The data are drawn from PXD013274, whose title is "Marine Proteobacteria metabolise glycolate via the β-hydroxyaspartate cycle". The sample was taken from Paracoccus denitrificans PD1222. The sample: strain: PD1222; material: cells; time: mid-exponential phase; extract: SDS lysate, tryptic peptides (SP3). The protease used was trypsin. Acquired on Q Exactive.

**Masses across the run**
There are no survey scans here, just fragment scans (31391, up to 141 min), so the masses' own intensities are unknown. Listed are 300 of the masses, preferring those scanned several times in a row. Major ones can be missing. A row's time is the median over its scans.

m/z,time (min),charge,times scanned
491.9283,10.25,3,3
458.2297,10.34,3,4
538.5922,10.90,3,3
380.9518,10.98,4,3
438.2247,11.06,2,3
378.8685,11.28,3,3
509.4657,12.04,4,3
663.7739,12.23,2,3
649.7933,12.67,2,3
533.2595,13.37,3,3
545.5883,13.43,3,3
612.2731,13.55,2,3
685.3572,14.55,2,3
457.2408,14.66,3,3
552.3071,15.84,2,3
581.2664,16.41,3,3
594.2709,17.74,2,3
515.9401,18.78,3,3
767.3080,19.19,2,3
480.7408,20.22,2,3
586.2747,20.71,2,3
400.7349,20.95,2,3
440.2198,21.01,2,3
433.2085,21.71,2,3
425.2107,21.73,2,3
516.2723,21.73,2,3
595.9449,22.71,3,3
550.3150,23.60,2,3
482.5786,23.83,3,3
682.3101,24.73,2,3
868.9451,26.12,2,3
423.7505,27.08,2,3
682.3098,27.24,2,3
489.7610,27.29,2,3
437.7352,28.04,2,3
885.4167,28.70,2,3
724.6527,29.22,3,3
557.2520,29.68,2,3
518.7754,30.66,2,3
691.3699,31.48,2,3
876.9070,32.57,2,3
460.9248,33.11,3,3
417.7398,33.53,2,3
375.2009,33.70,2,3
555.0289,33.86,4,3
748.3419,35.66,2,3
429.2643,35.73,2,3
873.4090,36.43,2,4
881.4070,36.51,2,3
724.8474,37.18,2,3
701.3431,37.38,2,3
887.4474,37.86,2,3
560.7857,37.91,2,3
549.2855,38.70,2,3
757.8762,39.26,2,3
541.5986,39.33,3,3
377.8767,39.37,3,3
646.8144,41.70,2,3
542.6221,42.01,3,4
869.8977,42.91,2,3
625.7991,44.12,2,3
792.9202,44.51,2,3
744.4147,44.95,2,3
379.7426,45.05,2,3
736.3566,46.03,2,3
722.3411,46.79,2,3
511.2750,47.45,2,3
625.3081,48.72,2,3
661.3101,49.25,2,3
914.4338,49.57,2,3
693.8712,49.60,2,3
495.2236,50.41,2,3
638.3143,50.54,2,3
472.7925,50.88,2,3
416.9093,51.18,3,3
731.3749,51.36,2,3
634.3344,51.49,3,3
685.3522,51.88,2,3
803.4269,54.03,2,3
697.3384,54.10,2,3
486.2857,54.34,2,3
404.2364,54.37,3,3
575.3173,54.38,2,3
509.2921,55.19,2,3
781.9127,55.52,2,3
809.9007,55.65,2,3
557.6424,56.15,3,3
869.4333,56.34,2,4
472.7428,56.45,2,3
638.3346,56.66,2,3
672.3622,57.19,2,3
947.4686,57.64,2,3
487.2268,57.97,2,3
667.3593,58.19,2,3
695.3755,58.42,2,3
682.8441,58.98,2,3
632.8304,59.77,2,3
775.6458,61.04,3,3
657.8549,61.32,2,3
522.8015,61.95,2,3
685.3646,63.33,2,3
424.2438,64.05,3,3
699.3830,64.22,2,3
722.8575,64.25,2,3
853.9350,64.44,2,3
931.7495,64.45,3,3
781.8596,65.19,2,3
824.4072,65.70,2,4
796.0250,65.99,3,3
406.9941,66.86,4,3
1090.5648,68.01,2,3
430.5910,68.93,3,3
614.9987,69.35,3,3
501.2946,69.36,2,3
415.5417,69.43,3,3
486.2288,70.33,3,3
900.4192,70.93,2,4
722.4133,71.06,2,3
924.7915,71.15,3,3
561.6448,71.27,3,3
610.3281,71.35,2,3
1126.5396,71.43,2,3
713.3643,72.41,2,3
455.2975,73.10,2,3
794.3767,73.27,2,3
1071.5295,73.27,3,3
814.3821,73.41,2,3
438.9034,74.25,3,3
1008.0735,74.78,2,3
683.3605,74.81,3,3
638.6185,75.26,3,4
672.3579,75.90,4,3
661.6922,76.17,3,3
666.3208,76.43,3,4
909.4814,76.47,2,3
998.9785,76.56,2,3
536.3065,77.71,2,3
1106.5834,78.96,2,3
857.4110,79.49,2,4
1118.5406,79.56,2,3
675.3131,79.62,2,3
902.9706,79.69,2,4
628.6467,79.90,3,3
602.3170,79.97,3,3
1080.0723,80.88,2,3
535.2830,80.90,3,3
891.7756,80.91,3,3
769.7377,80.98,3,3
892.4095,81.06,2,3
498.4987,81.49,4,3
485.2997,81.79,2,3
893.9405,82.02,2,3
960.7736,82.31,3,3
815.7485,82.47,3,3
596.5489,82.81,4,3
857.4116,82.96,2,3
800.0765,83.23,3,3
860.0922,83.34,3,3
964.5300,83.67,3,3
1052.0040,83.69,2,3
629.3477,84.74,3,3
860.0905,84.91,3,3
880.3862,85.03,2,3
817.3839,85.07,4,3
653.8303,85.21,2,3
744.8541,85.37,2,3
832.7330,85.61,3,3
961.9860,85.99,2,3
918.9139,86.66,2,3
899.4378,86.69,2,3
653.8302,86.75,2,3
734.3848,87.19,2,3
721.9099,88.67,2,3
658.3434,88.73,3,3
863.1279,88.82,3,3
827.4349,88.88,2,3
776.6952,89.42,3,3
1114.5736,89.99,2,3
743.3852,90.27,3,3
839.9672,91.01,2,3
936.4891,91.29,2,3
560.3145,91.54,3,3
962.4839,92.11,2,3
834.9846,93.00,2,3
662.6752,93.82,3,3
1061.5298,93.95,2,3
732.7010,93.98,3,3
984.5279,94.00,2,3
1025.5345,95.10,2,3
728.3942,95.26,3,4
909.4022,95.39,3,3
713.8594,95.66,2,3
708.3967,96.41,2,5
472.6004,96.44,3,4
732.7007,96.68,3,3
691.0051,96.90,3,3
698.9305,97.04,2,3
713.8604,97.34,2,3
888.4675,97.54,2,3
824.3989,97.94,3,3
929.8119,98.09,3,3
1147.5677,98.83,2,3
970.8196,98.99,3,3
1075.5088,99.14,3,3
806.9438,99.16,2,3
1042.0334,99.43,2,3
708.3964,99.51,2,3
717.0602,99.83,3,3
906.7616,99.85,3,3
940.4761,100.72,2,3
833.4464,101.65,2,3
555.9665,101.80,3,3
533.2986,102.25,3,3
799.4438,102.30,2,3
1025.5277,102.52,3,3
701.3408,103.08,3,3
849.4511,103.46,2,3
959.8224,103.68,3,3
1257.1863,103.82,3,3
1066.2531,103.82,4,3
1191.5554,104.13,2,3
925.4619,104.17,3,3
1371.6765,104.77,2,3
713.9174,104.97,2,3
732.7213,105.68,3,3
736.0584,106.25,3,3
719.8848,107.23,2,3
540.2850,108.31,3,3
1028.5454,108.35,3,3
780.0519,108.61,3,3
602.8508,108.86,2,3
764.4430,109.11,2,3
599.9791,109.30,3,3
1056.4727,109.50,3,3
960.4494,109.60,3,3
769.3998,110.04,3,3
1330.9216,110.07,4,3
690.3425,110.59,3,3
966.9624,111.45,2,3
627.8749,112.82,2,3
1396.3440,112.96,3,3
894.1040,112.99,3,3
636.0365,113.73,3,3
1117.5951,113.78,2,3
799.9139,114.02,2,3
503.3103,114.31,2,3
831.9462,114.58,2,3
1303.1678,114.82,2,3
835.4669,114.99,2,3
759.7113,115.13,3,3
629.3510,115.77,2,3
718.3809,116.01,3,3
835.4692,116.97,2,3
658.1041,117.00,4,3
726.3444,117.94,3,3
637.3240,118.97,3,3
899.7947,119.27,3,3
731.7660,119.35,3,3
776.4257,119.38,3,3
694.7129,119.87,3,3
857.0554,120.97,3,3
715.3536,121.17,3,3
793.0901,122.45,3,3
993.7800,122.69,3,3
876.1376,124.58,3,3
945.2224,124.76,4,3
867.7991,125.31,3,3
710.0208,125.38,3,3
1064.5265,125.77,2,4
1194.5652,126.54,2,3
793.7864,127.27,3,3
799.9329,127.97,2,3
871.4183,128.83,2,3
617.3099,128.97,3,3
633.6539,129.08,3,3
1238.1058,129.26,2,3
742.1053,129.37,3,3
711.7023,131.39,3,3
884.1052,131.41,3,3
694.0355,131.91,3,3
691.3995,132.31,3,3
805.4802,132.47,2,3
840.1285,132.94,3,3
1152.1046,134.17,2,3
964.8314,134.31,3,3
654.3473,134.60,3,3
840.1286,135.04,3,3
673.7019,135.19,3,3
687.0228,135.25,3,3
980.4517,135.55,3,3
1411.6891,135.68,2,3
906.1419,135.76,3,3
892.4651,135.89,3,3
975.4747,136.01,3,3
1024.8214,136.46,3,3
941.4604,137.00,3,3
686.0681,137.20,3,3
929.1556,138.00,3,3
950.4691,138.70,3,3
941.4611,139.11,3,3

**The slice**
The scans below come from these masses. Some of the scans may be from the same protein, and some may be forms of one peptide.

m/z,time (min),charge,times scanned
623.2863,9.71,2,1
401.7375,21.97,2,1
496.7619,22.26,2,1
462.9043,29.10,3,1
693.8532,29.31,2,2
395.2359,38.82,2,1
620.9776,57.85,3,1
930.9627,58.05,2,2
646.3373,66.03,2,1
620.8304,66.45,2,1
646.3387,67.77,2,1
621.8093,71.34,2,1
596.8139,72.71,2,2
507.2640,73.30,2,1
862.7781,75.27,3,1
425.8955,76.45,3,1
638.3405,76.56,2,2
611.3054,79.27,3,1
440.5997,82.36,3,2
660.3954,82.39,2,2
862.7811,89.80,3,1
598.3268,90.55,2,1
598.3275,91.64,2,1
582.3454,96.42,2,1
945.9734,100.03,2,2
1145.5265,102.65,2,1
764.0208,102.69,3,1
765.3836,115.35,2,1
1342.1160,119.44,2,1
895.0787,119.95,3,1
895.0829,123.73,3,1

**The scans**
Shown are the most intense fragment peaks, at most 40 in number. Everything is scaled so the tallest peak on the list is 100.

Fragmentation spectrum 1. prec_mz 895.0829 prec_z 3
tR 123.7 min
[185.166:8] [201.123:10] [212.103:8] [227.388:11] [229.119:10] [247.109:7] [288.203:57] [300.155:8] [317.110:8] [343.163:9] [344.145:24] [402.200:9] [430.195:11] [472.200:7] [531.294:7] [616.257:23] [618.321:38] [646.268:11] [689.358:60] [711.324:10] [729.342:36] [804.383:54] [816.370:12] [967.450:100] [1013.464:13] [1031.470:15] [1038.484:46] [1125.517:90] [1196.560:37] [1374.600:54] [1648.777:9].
Marked peaks: 201.12 internal-LS | 229.12 internal-ID | 288.20 y2 | 300.16 internal-IDA | 317.11 b4 | 343.16 internal-GGID | 344.15 internal-IDD | 402.20 a5 | 430.20 b5 | 531.29 y4 | 616.26 b7 | 618.32 y5 | 689.36 y6 | 711.32 b8-H2O | 729.34 b8 | 804.38 y7 | 816.37 b9 | 967.45 y8 | 1013.46 b11-H2O | 1031.47 b11 | 1038.48 y9 | 1125.52 y10 | 1196.56 y11 | 1374.60 b14
Sequence: DSGGIDALSSQIDDLASAYDASQDLR, 99%

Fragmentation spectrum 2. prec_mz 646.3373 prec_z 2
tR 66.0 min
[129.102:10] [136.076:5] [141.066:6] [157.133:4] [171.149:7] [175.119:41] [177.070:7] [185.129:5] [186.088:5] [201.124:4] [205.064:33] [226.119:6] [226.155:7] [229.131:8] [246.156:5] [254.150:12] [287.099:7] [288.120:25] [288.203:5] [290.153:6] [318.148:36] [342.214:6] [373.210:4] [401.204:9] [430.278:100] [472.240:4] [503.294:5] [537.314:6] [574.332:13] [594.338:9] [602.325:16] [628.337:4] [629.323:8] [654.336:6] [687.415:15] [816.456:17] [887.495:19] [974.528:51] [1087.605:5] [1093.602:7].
Marked peaks: 141.07 b2-CH4SO | 157.13 internal-LA-CO | 175.12 y1 | 177.07 a2 | 185.13 internal-LA | 186.09 internal-AN | 201.12 internal-LS | 205.06 b2 | 254.15 b3-CH4SO | 288.12 internal-SAE | 288.20 y2 | 290.15 a3 | 318.15 b3 | 401.20 internal-LSAE | 503.29 y4 | 574.33 y5 | 687.42 y6 | 816.46 y7 | 887.50 y8 | 974.53 y9 | 1087.61 y10
Sequence: M[+15.9949]GLSAELANTLR, 99%

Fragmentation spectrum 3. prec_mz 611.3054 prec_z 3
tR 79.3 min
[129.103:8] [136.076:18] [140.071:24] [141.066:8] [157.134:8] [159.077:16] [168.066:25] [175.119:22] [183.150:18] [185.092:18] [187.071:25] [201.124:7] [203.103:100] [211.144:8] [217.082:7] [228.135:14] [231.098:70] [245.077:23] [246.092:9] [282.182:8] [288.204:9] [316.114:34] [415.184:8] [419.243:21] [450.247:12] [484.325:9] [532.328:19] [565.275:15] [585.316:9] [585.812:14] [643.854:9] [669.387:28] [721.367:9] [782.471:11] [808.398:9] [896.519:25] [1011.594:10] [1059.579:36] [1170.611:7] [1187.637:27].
Marked peaks: 136.08 immonium Y | 159.08 internal-AD-CO | 175.12 y1 | 187.07 internal-AD | 203.10 a2 | 217.08 internal-DE-CO | 228.14 internal-VQ | 231.10 b2 | 245.08 internal-DE | 288.20 y2 | 316.11 internal-EAD | 415.18 internal-ADEV | 419.24 y3 | 532.33 y4 | 585.81 y9-NH3(2+) | 643.85 y10(2+) | 669.39 y5 | 782.47 y6 | 896.52 y7 | 1059.58 y8 | 1170.61 y9-NH3 | 1187.64 y9
Sequence: TEADEVQYNLHIMLR, 99%

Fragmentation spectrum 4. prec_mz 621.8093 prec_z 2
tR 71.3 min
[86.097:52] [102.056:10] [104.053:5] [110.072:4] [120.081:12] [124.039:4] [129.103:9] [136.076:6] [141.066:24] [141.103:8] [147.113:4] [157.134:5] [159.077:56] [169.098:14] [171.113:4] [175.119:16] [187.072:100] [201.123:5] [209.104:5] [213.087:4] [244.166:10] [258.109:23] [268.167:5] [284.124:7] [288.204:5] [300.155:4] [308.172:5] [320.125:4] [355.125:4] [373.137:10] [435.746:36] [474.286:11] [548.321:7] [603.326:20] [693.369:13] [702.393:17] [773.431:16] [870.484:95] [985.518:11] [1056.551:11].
Marked peaks: 86.10 immonium L/I | 102.06 immonium E | 141.10 internal-PA-CO | 159.08 a2 | 169.10 internal-PA | 171.11 internal-AV | 175.12 y1 | 187.07 b2 | 213.09 internal-DP | 258.11 b3 | 268.17 internal-PAV | 284.12 internal-ADP | 288.20 y2 | 300.16 internal-AVE | 355.13 b4-H2O | 373.14 b4 | 435.75 y7(2+) | 474.29 y3 | 603.33 y4 | 702.39 y5 | 773.43 y6 | 870.48 y7 | 985.52 y8 | 1056.55 y9
Sequence: GEADPAVEWLR, 99%

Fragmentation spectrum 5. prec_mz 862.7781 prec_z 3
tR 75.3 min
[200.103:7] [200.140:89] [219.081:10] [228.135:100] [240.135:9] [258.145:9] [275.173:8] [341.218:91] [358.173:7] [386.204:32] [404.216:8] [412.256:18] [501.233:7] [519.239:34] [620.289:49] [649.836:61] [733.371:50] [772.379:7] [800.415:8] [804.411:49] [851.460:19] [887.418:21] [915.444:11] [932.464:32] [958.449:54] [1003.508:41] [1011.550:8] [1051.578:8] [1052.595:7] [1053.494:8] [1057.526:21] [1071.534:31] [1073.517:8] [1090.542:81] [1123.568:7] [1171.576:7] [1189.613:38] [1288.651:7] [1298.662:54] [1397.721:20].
Marked peaks: 200.10 internal-AQ | 200.14 a2 | 228.14 b2 | 258.15 y2-NH3 | 275.17 y2 | 341.22 b3 | 358.17 internal-SAQA | 386.20 y3-H2O | 404.22 y3 | 412.26 b4 | 501.23 y4-H2O | 519.24 y4 | 620.29 y5 | 649.84 b13(2+) | 733.37 y6 | 804.41 y7 | 915.44 y8-NH3 | 932.46 y8 | 1003.51 y9 | 1011.55 b10 | 1073.52 y10-NH3 | 1090.54 y10 | 1123.57 y22(2+) | 1189.61 y11 | 1298.66 b13 | 1397.72 b14
Sequence: NLIADAKGEVTADVVSAQALTDEQK, 99%

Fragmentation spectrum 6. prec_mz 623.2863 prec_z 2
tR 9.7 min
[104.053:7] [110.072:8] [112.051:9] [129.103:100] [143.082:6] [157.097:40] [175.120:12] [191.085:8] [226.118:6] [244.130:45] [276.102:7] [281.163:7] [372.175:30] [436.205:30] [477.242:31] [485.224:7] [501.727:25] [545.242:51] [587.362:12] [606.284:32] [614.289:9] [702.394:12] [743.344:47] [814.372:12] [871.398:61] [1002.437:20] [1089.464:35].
Marked peaks: 104.05 immonium M | 110.07 immonium H | 129.10 a2 | 157.10 b2 | 175.12 y1 | 226.12 b3-H2O | 244.13 b3 | 276.10 internal-SMG | 372.18 y6(2+) | 436.21 y8(2+) | 477.24 y4 | 485.22 b6-H2O | 501.73 y9(2+) | 545.24 y10(2+) | 606.28 y5 | 614.29 precursor-H2O(2+) | 743.34 y6 | 814.37 y7 | 871.40 y8 | 1002.44 y9 | 1089.46 y10
Sequence: GVSMGAHESQSR, 99%

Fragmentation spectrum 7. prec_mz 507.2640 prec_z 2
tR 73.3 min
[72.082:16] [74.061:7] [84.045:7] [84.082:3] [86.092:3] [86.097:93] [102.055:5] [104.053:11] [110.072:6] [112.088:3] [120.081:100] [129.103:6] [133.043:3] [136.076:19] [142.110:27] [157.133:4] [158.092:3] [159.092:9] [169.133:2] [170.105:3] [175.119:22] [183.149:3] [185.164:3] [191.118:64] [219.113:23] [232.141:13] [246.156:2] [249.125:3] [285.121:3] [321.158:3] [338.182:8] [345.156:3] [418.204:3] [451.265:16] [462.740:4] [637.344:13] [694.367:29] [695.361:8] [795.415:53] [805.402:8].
Marked peaks: 74.06 immonium T | 86.10 immonium L/I | 112.09 immonium R-NH3 | 120.08 immonium F | 136.08 immonium Y | 158.09 y1-NH3 | 159.09 immonium W | 175.12 y1 | 191.12 a2 | 219.11 b2 | 249.13 internal-FT | 321.16 y2-NH3 | 338.18 y2 | 345.16 internal-TGW | 451.27 y3 | 462.74 y7-H2O(2+) | 637.34 y4 | 694.37 y5 | 795.42 y6
Sequence: AFTGWLYR, 99%

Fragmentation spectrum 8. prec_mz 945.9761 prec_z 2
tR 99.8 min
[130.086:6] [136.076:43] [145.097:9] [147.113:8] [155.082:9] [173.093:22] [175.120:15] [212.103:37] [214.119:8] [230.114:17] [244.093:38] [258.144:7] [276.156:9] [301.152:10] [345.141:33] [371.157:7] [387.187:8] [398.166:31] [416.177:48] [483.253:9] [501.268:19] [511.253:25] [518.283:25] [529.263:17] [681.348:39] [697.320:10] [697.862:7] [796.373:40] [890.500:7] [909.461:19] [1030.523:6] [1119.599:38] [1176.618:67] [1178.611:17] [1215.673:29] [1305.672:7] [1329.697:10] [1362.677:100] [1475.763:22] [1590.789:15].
Marked peaks: 130.09 y1-NH3 | 136.08 immonium Y | 145.10 a2 | 147.11 y1 | 155.08 b2-H2O | 173.09 b2 | 212.10 b3-H2O | 230.11 b3 | 244.09 internal-GAD | 258.14 y2-H2O | 276.16 y2 | 301.15 b4 | 345.14 internal-TGAD | 387.19 y3-H2O | 398.17 b5-H2O | 416.18 b5 | 501.27 a6 | 511.25 b6-H2O | 518.28 y4 | 529.26 b6 | 681.35 y5 | 697.32 b8-H2O | 796.37 y6 | 909.46 y7 | 1119.60 y9 | 1176.62 y10 | 1305.67 y11 | 1362.68 y12 | 1475.76 y13 | 1590.79 y14
Sequence: ATGADIGEGPLLDYLEEK, 90%

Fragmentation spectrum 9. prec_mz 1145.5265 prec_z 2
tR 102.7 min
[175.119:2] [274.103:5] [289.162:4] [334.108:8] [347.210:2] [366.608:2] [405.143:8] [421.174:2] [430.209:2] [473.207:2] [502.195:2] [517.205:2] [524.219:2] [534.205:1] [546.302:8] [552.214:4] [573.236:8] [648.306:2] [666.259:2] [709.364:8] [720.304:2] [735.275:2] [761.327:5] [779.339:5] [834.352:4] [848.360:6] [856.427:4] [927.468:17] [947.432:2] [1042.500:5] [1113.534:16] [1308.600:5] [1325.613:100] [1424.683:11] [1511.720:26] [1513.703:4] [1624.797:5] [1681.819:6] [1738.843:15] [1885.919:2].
Marked peaks: 175.12 y1 | 274.10 internal-SDA | 289.16 y2 | 334.11 b3 | 405.14 b4 | 421.17 internal-SDAF | 524.22 a5 | 534.21 b5-H2O | 546.30 y5 | 552.21 b5 | 666.26 b7 | 709.36 y6 | 761.33 b8-H2O | 779.34 b8 | 848.36 b9-H2O | 856.43 y7 | 927.47 y8 | 947.43 b10-H2O | 1042.50 y9 | 1113.53 y10 | 1308.60 y12-NH3 | 1325.61 y12 | 1424.68 y13 | 1511.72 y14 | 1624.80 y15 | 1681.82 y16 | 1738.84 y17 | 1885.92 y18
Sequence: MSDAFGGLSVPDADAFYGTVNR, 99%

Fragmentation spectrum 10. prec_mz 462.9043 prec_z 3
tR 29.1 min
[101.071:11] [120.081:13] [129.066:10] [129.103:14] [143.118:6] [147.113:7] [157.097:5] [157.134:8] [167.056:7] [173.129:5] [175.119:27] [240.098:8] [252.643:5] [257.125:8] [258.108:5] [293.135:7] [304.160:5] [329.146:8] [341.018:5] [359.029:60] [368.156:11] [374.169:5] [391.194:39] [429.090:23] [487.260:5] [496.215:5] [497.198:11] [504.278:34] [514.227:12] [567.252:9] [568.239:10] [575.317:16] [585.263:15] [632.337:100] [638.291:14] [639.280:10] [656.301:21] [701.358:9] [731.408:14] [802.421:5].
Marked peaks: 101.07 a1 | 129.07 internal-GA | 129.10 internal-VG-CO | 157.10 internal-VG | 175.12 y1 | 240.10 b2-NH3 | 252.64 y4(2+) | 257.13 b2 | 258.11 internal-QE | 304.16 y2 | 329.15 internal-QEA | 368.16 b3-NH3 | 374.17 y3-NH3 | 391.19 y3 | 496.22 b4-H2O | 497.20 b4-NH3 | 504.28 y4 | 514.23 b4 | 567.25 b5-H2O | 568.24 b5-NH3 | 575.32 y5 | 585.26 b5 | 632.34 y6 | 638.29 b6-H2O | 639.28 b6-NH3 | 656.30 b6 | 731.41 y7
Sequence: QQQEAAVGALSER, 99%

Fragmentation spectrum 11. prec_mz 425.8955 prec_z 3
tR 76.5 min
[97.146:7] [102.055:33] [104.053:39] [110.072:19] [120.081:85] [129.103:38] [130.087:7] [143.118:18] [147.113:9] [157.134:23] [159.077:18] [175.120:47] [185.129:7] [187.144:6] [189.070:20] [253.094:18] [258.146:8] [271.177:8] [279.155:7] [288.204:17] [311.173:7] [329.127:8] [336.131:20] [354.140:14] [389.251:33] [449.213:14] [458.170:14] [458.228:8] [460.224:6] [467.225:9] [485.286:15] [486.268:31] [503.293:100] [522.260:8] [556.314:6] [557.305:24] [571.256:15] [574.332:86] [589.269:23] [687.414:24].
Relative to scan 2, the neutral mass is about 16.00 Da lighter. Shared peaks include that scan's y1, y2, y4, y5 and y6. Shifted by that mass: scan 2's b2 to 189.07.
Marked peaks: 102.06 immonium E | 104.05 immonium M | 157.13 internal-LA-CO | 159.08 internal-SA | 175.12 y1 | 185.13 internal-LA | 189.07 b2 | 258.15 internal-GLS | 271.18 y2-NH3 | 279.16 y5-NH3(2+) | 288.20 y2 | 389.25 y3 | 460.22 b5 | 485.29 y4-H2O | 486.27 y4-NH3 | 503.29 y4 | 557.31 y5-NH3 | 571.26 b6-H2O | 574.33 y5 | 589.27 b6 | 687.41 y6
Sequence: MGLSAELANTLR, 99%

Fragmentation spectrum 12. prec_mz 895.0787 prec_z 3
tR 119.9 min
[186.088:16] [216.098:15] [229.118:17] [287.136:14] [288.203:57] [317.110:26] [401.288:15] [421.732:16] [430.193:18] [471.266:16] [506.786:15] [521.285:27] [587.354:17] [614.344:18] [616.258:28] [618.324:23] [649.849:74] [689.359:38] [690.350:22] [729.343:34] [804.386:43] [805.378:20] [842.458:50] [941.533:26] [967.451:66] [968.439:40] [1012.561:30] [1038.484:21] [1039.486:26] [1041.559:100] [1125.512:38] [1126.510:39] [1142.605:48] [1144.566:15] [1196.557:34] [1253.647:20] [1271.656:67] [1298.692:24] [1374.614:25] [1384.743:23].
The same precursor as scan 1, but 4 min earlier. The peaks in common include that scan's y2, y5, y6, y7, y8, y9, y10 and y11.
Marked peaks: 287.14 internal-ASQ | 288.20 y2 | 317.11 b4 | 430.19 b5 | 616.26 b7 | 618.32 y5 | 689.36 y6 | 729.34 b8 | 804.39 y7 | 967.45 y8 | 1038.48 y9 | 1039.49 y9 M+1 | 1125.51 y10 | 1126.51 y10 M+1 | 1196.56 y11 | 1374.61 b14
Sequence: DSGGIDALSSQIDDLASAYDASQDLR, 99%
Probable second peptide in the scan: RVMVGAIDVATNAIETPEEVADILR, charge 3, m/z 894.81; its peaks: 401.29 y3 | 587.35 y5 | 614.34 b6 | 842.46 b8 | 1012.56 b10 | 1041.56 y9 | 1142.61 y10 | 1271.66 y11 | 1298.69 b13 | 1384.74 y12

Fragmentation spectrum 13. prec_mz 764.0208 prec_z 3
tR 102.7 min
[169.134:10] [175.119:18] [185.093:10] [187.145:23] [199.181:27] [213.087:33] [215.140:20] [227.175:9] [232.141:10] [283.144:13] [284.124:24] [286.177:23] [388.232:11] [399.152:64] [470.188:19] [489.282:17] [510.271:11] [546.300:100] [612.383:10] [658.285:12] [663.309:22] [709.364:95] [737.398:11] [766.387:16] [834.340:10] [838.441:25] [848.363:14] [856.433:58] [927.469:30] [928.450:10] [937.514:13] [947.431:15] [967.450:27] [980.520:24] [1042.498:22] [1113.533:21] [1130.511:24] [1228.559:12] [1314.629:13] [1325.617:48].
Same neutral mass as scan 9, at another charge and at about the same time. The peaks in common include scan 9's y1, y5, y6, y7, y8, y9, y10 and y12.
Marked peaks: 175.12 y1 | 185.09 internal-PD-CO | 213.09 internal-PD | 284.12 internal-PDA | 388.23 y3 | 399.15 internal-PDAD | 470.19 internal-PDADA | 489.28 y4 | 546.30 y5 | 663.31 y12(2+) | 709.36 y6 | 848.36 b9-H2O | 856.43 y7 | 927.47 y8 | 947.43 b10-H2O | 1042.50 y9 | 1113.53 y10 | 1228.56 y11 | 1325.62 y12
Sequence: MSDAFGGLSVPDADAFYGTVNR, 99%
Probable second peptide in the scan: TIALYGDYTLADGR, charge 2, m/z 764.89; its peaks: 215.14 b2 | 232.14 y2 | 286.18 b3 | 967.45 y9 | 1130.51 y10 | 1314.63 y12

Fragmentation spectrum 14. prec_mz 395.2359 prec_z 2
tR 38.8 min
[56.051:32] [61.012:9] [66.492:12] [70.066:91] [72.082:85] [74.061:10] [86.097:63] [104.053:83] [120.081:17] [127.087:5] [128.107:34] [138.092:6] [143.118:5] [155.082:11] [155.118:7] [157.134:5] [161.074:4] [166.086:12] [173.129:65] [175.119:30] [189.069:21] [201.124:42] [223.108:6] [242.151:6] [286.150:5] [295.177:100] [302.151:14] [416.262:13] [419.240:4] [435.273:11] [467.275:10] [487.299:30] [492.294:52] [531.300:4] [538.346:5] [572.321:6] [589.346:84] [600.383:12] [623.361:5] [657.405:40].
Marked peaks: 70.07 immonium P | 72.08 immonium V | 74.06 immonium T | 86.10 immonium L/I | 120.08 immonium F | 127.09 internal-PG-CO | 155.08 internal-PG | 173.13 a2 | 175.12 y1 | 201.12 b2 | 295.18 y5(2+) | 435.27 y3 | 492.29 y4 | 572.32 y5-NH3 | 589.35 y5
Sequence: VTPGFIR, 98%
Probable second peptide in the scan: MGLALQR, charge 2, m/z 394.73; its peaks: 189.07 b2 | 302.15 b3 | 416.26 y3 | 487.30 y4 | 600.38 y5 | 657.41 y6

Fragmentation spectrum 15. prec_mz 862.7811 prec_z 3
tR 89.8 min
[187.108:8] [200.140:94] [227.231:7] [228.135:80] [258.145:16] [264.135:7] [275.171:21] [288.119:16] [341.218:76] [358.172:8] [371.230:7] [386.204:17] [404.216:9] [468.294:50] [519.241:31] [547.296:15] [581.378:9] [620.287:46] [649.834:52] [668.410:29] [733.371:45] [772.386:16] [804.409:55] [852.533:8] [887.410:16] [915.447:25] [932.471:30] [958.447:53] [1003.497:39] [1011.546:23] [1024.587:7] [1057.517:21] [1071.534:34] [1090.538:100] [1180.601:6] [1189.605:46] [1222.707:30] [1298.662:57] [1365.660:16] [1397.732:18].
The same precursor as scan 5, but 15 min later. The peaks in common include scan 5's y4, y5, y6, y7, y8, y9, y10 and y11.
Marked peaks: 187.11 internal-VS | 200.14 a2 | 228.14 b2 | 258.15 y2-NH3 | 275.17 y2 | 288.12 internal-TAD | 341.22 b3 | 358.17 internal-SAQA | 386.20 y3-H2O | 404.22 y3 | 519.24 y4 | 620.29 y5 | 649.83 b13(2+) | 733.37 y6 | 804.41 y7 | 915.45 y8-NH3 | 932.47 y8 | 1003.50 y9 | 1011.55 b10 | 1090.54 y10 | 1189.61 y11 | 1298.66 b13 | 1397.73 b14
Sequence: NLIADAKGEVTADVVSAQALTDEQK, 99%
Probable second peptide in the scan: AVLSPDGPATEGAQAPTTAALSLPPVR, charge 3, m/z 863.13; its peaks: 371.23 b4 | 468.29 y4 | 581.38 y5 | 668.41 y6 | 852.53 y8 | 1365.66 b15

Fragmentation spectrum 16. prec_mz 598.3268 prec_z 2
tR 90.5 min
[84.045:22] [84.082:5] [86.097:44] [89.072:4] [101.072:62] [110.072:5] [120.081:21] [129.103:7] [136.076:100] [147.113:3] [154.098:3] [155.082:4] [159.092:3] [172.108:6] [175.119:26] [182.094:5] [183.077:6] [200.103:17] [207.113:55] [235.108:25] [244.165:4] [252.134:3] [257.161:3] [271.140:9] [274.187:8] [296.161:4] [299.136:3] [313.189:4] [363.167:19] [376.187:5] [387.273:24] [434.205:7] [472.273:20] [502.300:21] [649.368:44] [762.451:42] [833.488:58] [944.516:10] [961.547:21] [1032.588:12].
Marked peaks: 84.05 immonium Q-NH3 | 86.10 immonium L/I | 101.07 immonium Q | 120.08 immonium F | 136.08 immonium Y | 172.11 internal-AQ-CO | 175.12 y1 | 200.10 internal-AQ | 207.11 a2 | 235.11 b2 | 257.16 y2-NH3 | 271.14 internal-AQA | 274.19 y2 | 313.19 internal-QAL | 363.17 b3 | 376.19 internal-LFD | 387.27 y3 | 434.21 b4 | 472.27 y8-H2O(2+) | 502.30 y4 | 649.37 y5 | 762.45 y6 | 833.49 y7 | 944.52 y8-NH3 | 961.55 y8 | 1032.59 y9
Sequence: YAQALFDLVR, 99%

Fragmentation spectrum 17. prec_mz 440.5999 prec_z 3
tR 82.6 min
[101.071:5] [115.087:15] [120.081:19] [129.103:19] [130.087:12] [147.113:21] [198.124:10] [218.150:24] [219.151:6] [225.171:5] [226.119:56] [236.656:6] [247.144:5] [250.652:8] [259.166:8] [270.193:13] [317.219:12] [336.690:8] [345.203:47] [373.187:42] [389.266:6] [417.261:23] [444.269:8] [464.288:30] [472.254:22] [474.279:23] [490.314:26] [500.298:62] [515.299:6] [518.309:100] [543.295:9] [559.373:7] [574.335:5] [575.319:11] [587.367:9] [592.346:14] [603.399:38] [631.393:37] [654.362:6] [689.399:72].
Marked peaks: 101.07 immonium Q | 120.08 immonium F | 129.10 y1-H2O | 130.09 y1-NH3 | 147.11 y1 | 198.12 internal-PQ-CO | 218.15 y2 | 219.15 internal-FV-CO | 226.12 internal-PQ | 247.14 internal-FV | 250.65 b4-H2O(2+) | 270.19 b2 | 317.22 y3 | 336.69 y6-NH3(2+) | 345.20 y6(2+) | 373.19 internal-PQF | 389.27 a3 | 417.26 b3 | 464.29 y4 | 472.25 internal-PQFV | 490.31 a4 | 500.30 b4-H2O | 518.31 b4 | 543.30 internal-PQFVA | 575.32 y5-NH3 | 592.35 y5 | 603.40 a5 | 631.39 b5 | 689.40 y6
Sequence: RLFTLPQFVAK, 99%

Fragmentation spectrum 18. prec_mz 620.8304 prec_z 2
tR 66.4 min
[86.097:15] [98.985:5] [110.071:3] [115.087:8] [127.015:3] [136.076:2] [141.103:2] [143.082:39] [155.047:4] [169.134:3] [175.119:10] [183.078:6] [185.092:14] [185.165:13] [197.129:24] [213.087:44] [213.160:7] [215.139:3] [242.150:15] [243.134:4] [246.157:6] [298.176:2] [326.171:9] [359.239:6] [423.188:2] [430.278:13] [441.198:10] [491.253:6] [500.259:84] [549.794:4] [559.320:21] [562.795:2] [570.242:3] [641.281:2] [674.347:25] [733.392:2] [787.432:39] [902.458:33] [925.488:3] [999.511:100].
Marked peaks: 86.10 immonium L/I | 115.09 a2 | 143.08 b2 | 169.13 internal-VP-CO | 175.12 y1 | 185.09 internal-PD-CO | 197.13 internal-VP | 213.09 internal-PD | 242.15 b3 | 246.16 y2 | 326.17 internal-PDL | 359.24 y3 | 430.28 y4 | 441.20 internal-PDLD | 491.25 y9-H2O(2+) | 500.26 y9(2+) | 549.79 y10(2+) | 559.32 y5 | 570.24 internal-PDLDE | 641.28 internal-PDLDEA | 674.35 y6 | 787.43 y7 | 902.46 y8 | 999.51 y9
Sequence: AAVPDLDEALAR, 99%

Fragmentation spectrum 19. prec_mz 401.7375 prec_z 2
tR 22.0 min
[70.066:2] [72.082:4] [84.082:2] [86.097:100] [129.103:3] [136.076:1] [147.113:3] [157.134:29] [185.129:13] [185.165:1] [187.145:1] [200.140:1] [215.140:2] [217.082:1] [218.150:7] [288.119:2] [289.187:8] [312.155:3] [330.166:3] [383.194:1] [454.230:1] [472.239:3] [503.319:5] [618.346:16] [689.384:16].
Marked peaks: 84.08 immonium K-NH3 | 86.10 immonium L/I | 129.10 y1-H2O | 147.11 y1 | 157.13 a2 | 185.13 b2 | 187.15 internal-TL-CO | 200.14 y2-H2O | 215.14 internal-TL | 217.08 internal-DT | 218.15 y2 | 288.12 internal-ADT | 289.19 y3 | 312.16 internal-DTL-H2O | 330.17 internal-DTL | 383.19 b4-H2O | 503.32 y5 | 618.35 y6 | 689.38 y7
Sequence: LADTLAAK, 99%

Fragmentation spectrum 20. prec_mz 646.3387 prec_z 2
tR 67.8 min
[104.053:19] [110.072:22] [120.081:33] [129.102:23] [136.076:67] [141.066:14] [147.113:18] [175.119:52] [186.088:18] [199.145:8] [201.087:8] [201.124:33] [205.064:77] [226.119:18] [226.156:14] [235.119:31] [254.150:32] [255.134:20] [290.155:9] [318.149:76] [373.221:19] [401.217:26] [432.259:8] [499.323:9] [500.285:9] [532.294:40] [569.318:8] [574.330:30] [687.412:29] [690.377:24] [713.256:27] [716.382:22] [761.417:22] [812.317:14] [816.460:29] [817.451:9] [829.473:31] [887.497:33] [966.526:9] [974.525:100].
The same precursor as scan 2, but 2 min later. Shared peaks include scan 2's b2, b3, y1, y5, y6, y7, y8 and y9.
Marked peaks: 104.05 immonium M | 141.07 b2-CH4SO | 175.12 y1 | 186.09 internal-AN | 201.09 internal-AE | 201.12 internal-LS | 205.06 b2 | 254.15 b3-CH4SO | 290.16 a3 | 318.15 b3 | 574.33 y5 | 687.41 y6 | 816.46 y7 | 887.50 y8 | 974.53 y9
Sequence: M[+15.9949]GLSAELANTLR, 99%

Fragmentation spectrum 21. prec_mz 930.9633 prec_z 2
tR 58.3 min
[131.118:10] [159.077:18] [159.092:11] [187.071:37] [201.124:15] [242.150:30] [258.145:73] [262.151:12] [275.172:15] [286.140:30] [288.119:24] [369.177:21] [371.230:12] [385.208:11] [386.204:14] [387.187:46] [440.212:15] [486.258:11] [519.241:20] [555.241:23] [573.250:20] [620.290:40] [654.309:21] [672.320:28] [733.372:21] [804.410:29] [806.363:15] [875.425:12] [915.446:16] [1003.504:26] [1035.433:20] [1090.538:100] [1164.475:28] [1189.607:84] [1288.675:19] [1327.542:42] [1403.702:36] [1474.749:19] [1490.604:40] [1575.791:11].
Against scan 5, the neutral mass is about 725.40 Da lighter. Recurring here: that scan's y2, y4, y5, y6, y7, y9, y10 and y11. Moved by the same mass: that scan's b13 to 573.25 (b6 here), b14 to 672.32 (b7 here).
Marked peaks: 159.08 a2 | 187.07 b2 | 201.12 internal-VT | 258.15 a3 | 275.17 y2 | 286.14 b3 | 288.12 internal-TAD | 369.18 b4-H2O | 385.21 internal-ADVV | 386.20 y3-H2O | 387.19 b4 | 440.21 b5-H2O | 519.24 y4 | 555.24 b6-H2O | 573.25 b6 | 620.29 y5 | 654.31 b7-H2O | 672.32 b7 | 733.37 y6 | 804.41 y7 | 915.45 y8-NH3 | 1003.50 y9 | 1090.54 y10 | 1189.61 y11 | 1288.68 y12 | 1403.70 y13 | 1474.75 y14 | 1575.79 y15
Sequence: GEVTADVVSAQALTDEQK, 99%
Probable second peptide in the scan: TGVIYYENDSDVNESR, charge 2, m/z 930.92; its peaks: 262.15 y2 | 371.23 b4 | 806.36 y7 | 1035.43 y9 | 1164.48 y10 | 1327.54 y11 | 1490.60 y12

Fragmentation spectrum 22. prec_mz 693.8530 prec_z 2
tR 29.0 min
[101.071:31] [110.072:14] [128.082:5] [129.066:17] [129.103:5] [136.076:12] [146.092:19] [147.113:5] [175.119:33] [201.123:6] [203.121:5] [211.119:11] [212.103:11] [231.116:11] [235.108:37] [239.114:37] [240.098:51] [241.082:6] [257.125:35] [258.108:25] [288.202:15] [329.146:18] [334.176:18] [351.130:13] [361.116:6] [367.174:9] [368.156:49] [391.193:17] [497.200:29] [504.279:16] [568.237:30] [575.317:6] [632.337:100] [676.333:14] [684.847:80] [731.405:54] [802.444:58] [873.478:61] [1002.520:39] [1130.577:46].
Same neutral mass as scan 10, at another charge and at about the same time. The peaks in common include scan 10's b2, y1, y3, y4, y5, y6 and y7.
Marked peaks: 101.07 a1 | 129.07 internal-GA | 175.12 y1 | 201.12 internal-LS | 239.11 b2-H2O | 240.10 b2-NH3 | 257.13 b2 | 258.11 internal-QE | 329.15 internal-QEA | 367.17 b3-H2O | 368.16 b3-NH3 | 391.19 y3 | 497.20 b4-NH3 | 504.28 y4 | 568.24 b5-NH3 | 575.32 y5 | 632.34 y6 | 684.85 precursor-H2O(2+) | 731.41 y7 | 802.44 y8 | 873.48 y9 | 1002.52 y10 | 1130.58 y11
Sequence: QQQEAAVGALSER, 99%

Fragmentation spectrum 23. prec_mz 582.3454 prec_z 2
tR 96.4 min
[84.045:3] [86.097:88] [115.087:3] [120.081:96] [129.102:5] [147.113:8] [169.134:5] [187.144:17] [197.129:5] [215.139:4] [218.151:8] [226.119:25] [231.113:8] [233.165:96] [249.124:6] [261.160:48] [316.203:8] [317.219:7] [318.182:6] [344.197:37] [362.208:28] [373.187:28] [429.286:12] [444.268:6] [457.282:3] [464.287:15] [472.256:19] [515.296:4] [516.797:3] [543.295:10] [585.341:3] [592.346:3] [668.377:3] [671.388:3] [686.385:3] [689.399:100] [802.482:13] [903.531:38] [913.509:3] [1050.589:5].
Relative to scan 17, this peptide measures about 156.10 Da lighter. Recurring here: scan 17's y1, y2, y3, y4, y5 and y6. Shifted by that mass: that scan's b3 to 261.16 (b2 here), b4 to 362.21 (b3 here).
Marked peaks: 84.05 immonium Q-NH3 | 86.10 immonium L/I | 120.08 immonium F | 129.10 y1-H2O | 147.11 y1 | 187.14 internal-TL-CO | 197.13 internal-TL-H2O | 215.14 internal-TL | 218.15 y2 | 226.12 internal-PQ | 231.11 internal-FT-H2O | 233.17 a2 | 249.12 internal-FT | 261.16 b2 | 317.22 y3 | 318.18 internal-FVA | 344.20 b3-H2O | 362.21 b3 | 373.19 internal-PQF | 457.28 b4-H2O | 464.29 y4 | 472.26 internal-PQFV | 516.80 y9-H2O(2+) | 543.30 internal-PQFVA | 592.35 y5 | 689.40 y6 | 802.48 y7 | 903.53 y8
Sequence: LFTLPQFVAK, 99%

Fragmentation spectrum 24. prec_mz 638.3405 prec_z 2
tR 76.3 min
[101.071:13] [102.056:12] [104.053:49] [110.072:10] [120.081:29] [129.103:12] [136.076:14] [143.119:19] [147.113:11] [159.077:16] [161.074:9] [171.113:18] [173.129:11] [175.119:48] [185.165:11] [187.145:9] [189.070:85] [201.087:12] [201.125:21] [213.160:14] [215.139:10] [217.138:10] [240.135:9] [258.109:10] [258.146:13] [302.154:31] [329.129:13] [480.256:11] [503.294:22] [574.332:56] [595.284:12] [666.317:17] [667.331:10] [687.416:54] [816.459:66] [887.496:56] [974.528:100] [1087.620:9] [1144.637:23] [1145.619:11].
The same neutral mass as scan 11, in a different charge state and at about the same time. Shared peaks include scan 11's b2, y1, y4, y5 and y6.
Marked peaks: 102.06 immonium E | 104.05 immonium M | 143.12 internal-GL-CO | 159.08 internal-SA | 161.07 a2 | 171.11 internal-GL | 173.13 internal-LS-CO | 175.12 y1 | 187.15 internal-TL-CO | 189.07 b2 | 201.09 internal-AE | 201.13 internal-LS | 215.14 internal-TL | 240.14 internal-GLS-H2O | 258.15 internal-GLS | 302.15 b3 | 503.29 y4 | 574.33 y5 | 687.42 y6 | 816.46 y7 | 887.50 y8 | 974.53 y9 | 1087.62 y10 | 1144.64 y11
Sequence: MGLSAELANTLR, 99%

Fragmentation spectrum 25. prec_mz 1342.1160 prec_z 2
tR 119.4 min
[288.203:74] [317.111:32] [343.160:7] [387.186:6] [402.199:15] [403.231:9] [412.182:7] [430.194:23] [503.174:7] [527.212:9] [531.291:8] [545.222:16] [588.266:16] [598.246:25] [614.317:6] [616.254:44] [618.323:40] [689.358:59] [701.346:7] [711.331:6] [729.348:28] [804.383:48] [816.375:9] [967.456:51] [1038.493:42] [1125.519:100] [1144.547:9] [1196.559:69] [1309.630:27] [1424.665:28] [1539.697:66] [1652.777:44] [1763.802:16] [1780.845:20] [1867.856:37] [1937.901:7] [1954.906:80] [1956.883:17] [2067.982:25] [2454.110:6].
The same neutral mass as scan 12, in a different charge state. Recurring here: scan 12's y2, y5, y6, y7, y8, y9, y10 and y11.
Marked peaks: 288.20 y2 | 317.11 b4 | 343.16 internal-GGID | 387.19 internal-DALS | 402.20 a5 | 403.23 y3 | 412.18 b5-H2O | 430.19 b5 | 527.21 b6-H2O | 531.29 y4 | 545.22 b6 | 588.27 a7 | 598.25 b7-H2O | 616.25 b7 | 618.32 y5 | 689.36 y6 | 701.35 a8 | 711.33 b8-H2O | 729.35 b8 | 804.38 y7 | 816.38 b9 | 967.46 y8 | 1038.49 y9 | 1125.52 y10 | 1144.55 b12 | 1196.56 y11 | 1309.63 y12 | 1424.67 y13 | 1539.70 y14 | 1652.78 y15 | 1763.80 y16-NH3 | 1780.85 y16 | 1867.86 y17 | 1937.90 y18-NH3 | 1954.91 y18 | 2067.98 y19
Sequence: DSGGIDALSSQIDDLASAYDASQDLR, 99%

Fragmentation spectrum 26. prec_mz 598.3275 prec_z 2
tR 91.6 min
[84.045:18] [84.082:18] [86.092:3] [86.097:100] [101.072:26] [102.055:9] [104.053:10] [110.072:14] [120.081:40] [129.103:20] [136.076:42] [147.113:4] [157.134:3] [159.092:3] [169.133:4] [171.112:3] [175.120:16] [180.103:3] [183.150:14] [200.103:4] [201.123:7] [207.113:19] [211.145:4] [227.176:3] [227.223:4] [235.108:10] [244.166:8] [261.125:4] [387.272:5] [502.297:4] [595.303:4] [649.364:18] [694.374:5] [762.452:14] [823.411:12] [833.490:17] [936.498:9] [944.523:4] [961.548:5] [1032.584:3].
Same precursor as scan 16. Recurring here: scan 16's y1, y3, y4, y5, y6, y7, y8 and y9.
Marked peaks: 84.05 immonium Q-NH3 | 86.10 immonium L/I | 101.07 immonium Q | 120.08 immonium F | 136.08 immonium Y | 175.12 y1 | 200.10 internal-AQ | 207.11 a2 | 235.11 b2 | 387.27 y3 | 502.30 y4 | 649.36 y5 | 762.45 y6 | 833.49 y7 | 944.52 y8-NH3 | 961.55 y8 | 1032.58 y9
Sequence: YAQALFDLVR, 99%

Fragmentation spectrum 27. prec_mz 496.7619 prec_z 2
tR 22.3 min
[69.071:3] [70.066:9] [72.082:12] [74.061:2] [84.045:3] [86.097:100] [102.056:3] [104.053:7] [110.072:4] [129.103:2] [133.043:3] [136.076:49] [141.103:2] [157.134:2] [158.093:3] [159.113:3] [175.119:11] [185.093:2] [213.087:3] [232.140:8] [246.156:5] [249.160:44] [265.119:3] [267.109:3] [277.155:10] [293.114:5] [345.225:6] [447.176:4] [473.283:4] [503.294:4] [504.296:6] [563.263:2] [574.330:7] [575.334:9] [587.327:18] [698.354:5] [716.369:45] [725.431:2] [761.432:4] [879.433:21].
Marked peaks: 84.05 immonium E-H2O | 86.10 immonium L/I | 102.06 immonium E | 136.08 immonium Y | 158.09 y1-NH3 | 175.12 y1 | 232.14 y2 | 249.16 a2 | 265.12 internal-YE-CO | 277.16 b2 | 293.11 internal-YE | 345.23 y3 | 473.28 y4 | 587.33 y5 | 698.35 y6-H2O | 716.37 y6 | 879.43 y7
Sequence: IYENQLGR, 99%

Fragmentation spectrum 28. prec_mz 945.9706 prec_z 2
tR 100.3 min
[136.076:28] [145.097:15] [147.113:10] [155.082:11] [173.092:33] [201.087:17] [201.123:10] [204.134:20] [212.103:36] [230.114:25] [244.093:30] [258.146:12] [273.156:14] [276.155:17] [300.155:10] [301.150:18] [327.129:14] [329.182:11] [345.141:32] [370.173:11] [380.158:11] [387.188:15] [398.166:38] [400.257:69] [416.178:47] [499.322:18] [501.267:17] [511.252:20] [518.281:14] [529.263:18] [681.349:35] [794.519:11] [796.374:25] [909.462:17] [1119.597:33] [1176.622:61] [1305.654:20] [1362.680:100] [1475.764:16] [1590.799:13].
The same precursor as scan 8. The peaks in common include scan 8's y6, y7, y9, y10, y11, y12, y13 and y14.
Marked peaks: 136.08 immonium Y | 145.10 a2 | 147.11 y1 | 155.08 b2-H2O | 173.09 b2 | 212.10 b3-H2O | 230.11 b3 | 244.09 internal-GAD | 258.15 y2-H2O | 273.16 a4 | 276.16 y2 | 300.16 internal-ADI | 301.15 b4 | 345.14 internal-TGAD | 387.19 y3-H2O | 398.17 b5-H2O | 416.18 b5 | 501.27 a6 | 511.25 b6-H2O | 518.28 y4 | 529.26 b6 | 681.35 y5 | 796.37 y6 | 909.46 y7 | 1119.60 y9 | 1176.62 y10 | 1305.65 y11 | 1362.68 y12 | 1475.76 y13 | 1590.80 y14
Sequence: ATGADIGEGPLLDYLEEK, 99%

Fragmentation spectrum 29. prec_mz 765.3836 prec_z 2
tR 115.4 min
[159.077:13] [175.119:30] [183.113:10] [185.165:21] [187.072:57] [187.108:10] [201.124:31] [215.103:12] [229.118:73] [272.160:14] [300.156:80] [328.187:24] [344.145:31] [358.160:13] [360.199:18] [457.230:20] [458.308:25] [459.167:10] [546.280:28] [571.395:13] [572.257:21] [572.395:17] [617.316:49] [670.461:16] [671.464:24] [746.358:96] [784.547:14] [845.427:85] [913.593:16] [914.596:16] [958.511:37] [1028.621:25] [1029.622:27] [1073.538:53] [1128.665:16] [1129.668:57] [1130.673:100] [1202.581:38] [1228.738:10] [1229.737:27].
Marked peaks: 175.12 y1 | 187.11 internal-DV-CO | 201.12 a2 | 215.10 internal-DV | 229.12 b2 | 328.19 b3 | 344.15 internal-DVE | 358.16 internal-EDL | 360.20 y3 | 457.23 b4 | 546.28 y4 | 572.26 b5 | 617.32 y5 | 746.36 y6 | 845.43 y7 | 958.51 y8 | 1073.54 y9 | 1202.58 y10
Sequence: LDVEDLVEAWNAR, 99%
Probable second peptide in the scan: GELVTDEIVIGLIR, charge 2, m/z 763.94; its peaks: 187.07 b2 | 300.16 b3 | 458.31 y4 | 571.40 y5 | 670.46 y6 | 1128.67 y10

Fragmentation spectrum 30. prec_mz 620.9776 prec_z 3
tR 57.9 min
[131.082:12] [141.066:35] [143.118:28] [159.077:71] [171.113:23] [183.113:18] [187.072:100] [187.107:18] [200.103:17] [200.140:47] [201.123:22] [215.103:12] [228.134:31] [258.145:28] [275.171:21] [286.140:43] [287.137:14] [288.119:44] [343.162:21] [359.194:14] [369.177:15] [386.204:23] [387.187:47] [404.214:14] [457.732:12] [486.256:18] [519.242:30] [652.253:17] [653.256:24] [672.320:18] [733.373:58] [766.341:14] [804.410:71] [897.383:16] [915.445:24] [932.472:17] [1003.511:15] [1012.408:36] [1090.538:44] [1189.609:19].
The same neutral mass as scan 21, in a different charge state and at about the same time. The peaks in common include scan 21's b7, y2, y4, y6, y7, y9, y10 and y11.
Marked peaks: 159.08 a2 | 183.11 internal-VT-H2O | 187.07 b2 | 187.11 internal-VS | 200.10 internal-AQ | 201.12 internal-VT | 215.10 internal-DV | 258.15 a3 | 275.17 y2 | 286.14 b3 | 287.14 internal-SAQ | 288.12 internal-TAD | 359.19 a4 | 369.18 b4-H2O | 386.20 y3-H2O | 387.19 b4 | 404.21 y3 | 457.73 y8-H2O(2+) | 519.24 y4 | 672.32 b7 | 733.37 y6 | 804.41 y7 | 915.45 y8-NH3 | 932.47 y8 | 1003.51 y9 | 1090.54 y10 | 1189.61 y11
Sequence: GEVTADVVSAQALTDEQK, 99%

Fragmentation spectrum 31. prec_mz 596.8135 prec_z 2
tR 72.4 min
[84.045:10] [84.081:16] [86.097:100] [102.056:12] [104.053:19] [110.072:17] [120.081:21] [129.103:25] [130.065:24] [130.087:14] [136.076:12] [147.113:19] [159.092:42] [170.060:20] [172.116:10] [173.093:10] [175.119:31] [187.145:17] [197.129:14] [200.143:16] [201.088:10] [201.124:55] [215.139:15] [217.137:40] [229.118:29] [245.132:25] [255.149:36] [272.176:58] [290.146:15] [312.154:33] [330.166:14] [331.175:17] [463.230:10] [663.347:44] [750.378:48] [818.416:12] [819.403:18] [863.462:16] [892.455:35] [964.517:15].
Marked peaks: 86.10 immonium L/I | 136.08 immonium Y | 175.12 y1 | 187.15 internal-LT-CO | 197.13 internal-LT-H2O | 201.12 a2 | 215.14 internal-LT | 229.12 b2 | 290.15 y2 | 312.15 b3-H2O | 330.17 b3 | 663.35 y5 | 750.38 y6 | 863.46 y7 | 964.52 y8
Sequence: DLTLSPLYDR, 99%

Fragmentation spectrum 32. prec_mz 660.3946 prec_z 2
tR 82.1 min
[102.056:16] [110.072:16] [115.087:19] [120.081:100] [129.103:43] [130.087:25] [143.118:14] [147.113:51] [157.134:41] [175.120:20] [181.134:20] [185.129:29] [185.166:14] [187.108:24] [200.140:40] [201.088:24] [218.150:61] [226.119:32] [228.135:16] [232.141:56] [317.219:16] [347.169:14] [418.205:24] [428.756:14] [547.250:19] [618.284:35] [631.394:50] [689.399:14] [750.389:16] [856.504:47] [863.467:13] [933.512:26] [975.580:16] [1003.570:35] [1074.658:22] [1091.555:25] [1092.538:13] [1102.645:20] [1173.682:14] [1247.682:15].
Same neutral mass as scan 17, at another charge and at about the same time. The peaks in common include that scan's b5, y1, y2, y3 and y6.
Marked peaks: 120.08 immonium F | 129.10 y1-H2O | 130.09 y1-NH3 | 147.11 y1 | 200.14 y2-H2O | 218.15 y2 | 226.12 internal-PQ | 317.22 y3 | 428.76 b7(2+) | 631.39 b5 | 689.40 y6 | 856.50 b7 | 975.58 a8 | 1003.57 b8 | 1102.65 b9 | 1173.68 b10
Sequence: RLFTLPQFVAK, 99%

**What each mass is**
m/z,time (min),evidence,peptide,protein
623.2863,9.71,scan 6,GVSMGAHESQSR,Metal-dependent carboxypeptidase (A1B8C3)
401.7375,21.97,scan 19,LADTLAAK,atpH
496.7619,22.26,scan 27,IYENQLGR,Metal-dependent carboxypeptidase (A1B8C3)
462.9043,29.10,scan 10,QQQEAAVGALSER,atpH
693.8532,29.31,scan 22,QQQEAAVGALSER,atpH
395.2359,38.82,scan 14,VTPGFIR,Metal-dependent carboxypeptidase (A1B8C3)
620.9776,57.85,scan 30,GEVTADVVSAQALTDEQK,atpH
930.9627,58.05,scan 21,GEVTADVVSAQALTDEQK,atpH
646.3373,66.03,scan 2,M[+15.9949]GLSAELANTLR,atpH
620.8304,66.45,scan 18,AAVPDLDEALAR,Metal-dependent carboxypeptidase (A1B8C3)
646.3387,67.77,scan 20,M[+15.9949]GLSAELANTLR,atpH
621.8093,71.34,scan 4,GEADPAVEWLR,Metal-dependent carboxypeptidase (A1B8C3)
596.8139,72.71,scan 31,DLTLSPLYDR,atpH
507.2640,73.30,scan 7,AFTGWLYR,Metal-dependent carboxypeptidase (A1B8C3)
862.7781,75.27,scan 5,NLIADAKGEVTADVVSAQALTDEQK,atpH
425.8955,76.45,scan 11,MGLSAELANTLR,atpH
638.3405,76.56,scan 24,MGLSAELANTLR,atpH
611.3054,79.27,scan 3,TEADEVQYNLHIMLR,Metal-dependent carboxypeptidase (A1B8C3)
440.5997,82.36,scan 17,RLFTLPQFVAK,atpH
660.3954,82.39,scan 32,RLFTLPQFVAK,atpH
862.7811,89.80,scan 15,NLIADAKGEVTADVVSAQALTDEQK,atpH
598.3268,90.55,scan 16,YAQALFDLVR,atpH
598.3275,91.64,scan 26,YAQALFDLVR,atpH
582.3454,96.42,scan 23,LFTLPQFVAK,atpH
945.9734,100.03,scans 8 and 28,ATGADIGEGPLLDYLEEK,Metal-dependent carboxypeptidase (A1B8C3)
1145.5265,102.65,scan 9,MSDAFGGLSVPDADAFYGTVNR,Metal-dependent carboxypeptidase (A1B8C3)
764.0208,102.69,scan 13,MSDAFGGLSVPDADAFYGTVNR,Metal-dependent carboxypeptidase (A1B8C3)
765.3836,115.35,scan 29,LDVEDLVEAWNAR,Metal-dependent carboxypeptidase (A1B8C3)
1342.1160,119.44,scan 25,DSGGIDALSSQIDDLASAYDASQDLR,atpH
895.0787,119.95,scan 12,DSGGIDALSSQIDDLASAYDASQDLR,atpH
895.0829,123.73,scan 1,DSGGIDALSSQIDDLASAYDASQDLR,atpH

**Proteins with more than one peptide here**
- Scans 1, 2, 5, 10, 11, 12, 15, 16, 17, 19, 20, 21, 22, 23, 24, 25, 26, 30, 31 and 32: 10 peptides of ATP synthase subunit delta (atpH, A1B8N7). These scans cover residues 17-87, 94-104, 107-131 and 134-141 of its 188 residues.
- Scans 3, 4, 6, 7, 8, 9, 13, 14, 18, 27, 28 and 29: 10 peptides of Metal-dependent carboxypeptidase (Pden_3700, A1B8C3). These scans cover residues 278-297, 300-307, 309-352, 364-376, 425-447 and 466-483 of its 490 residues.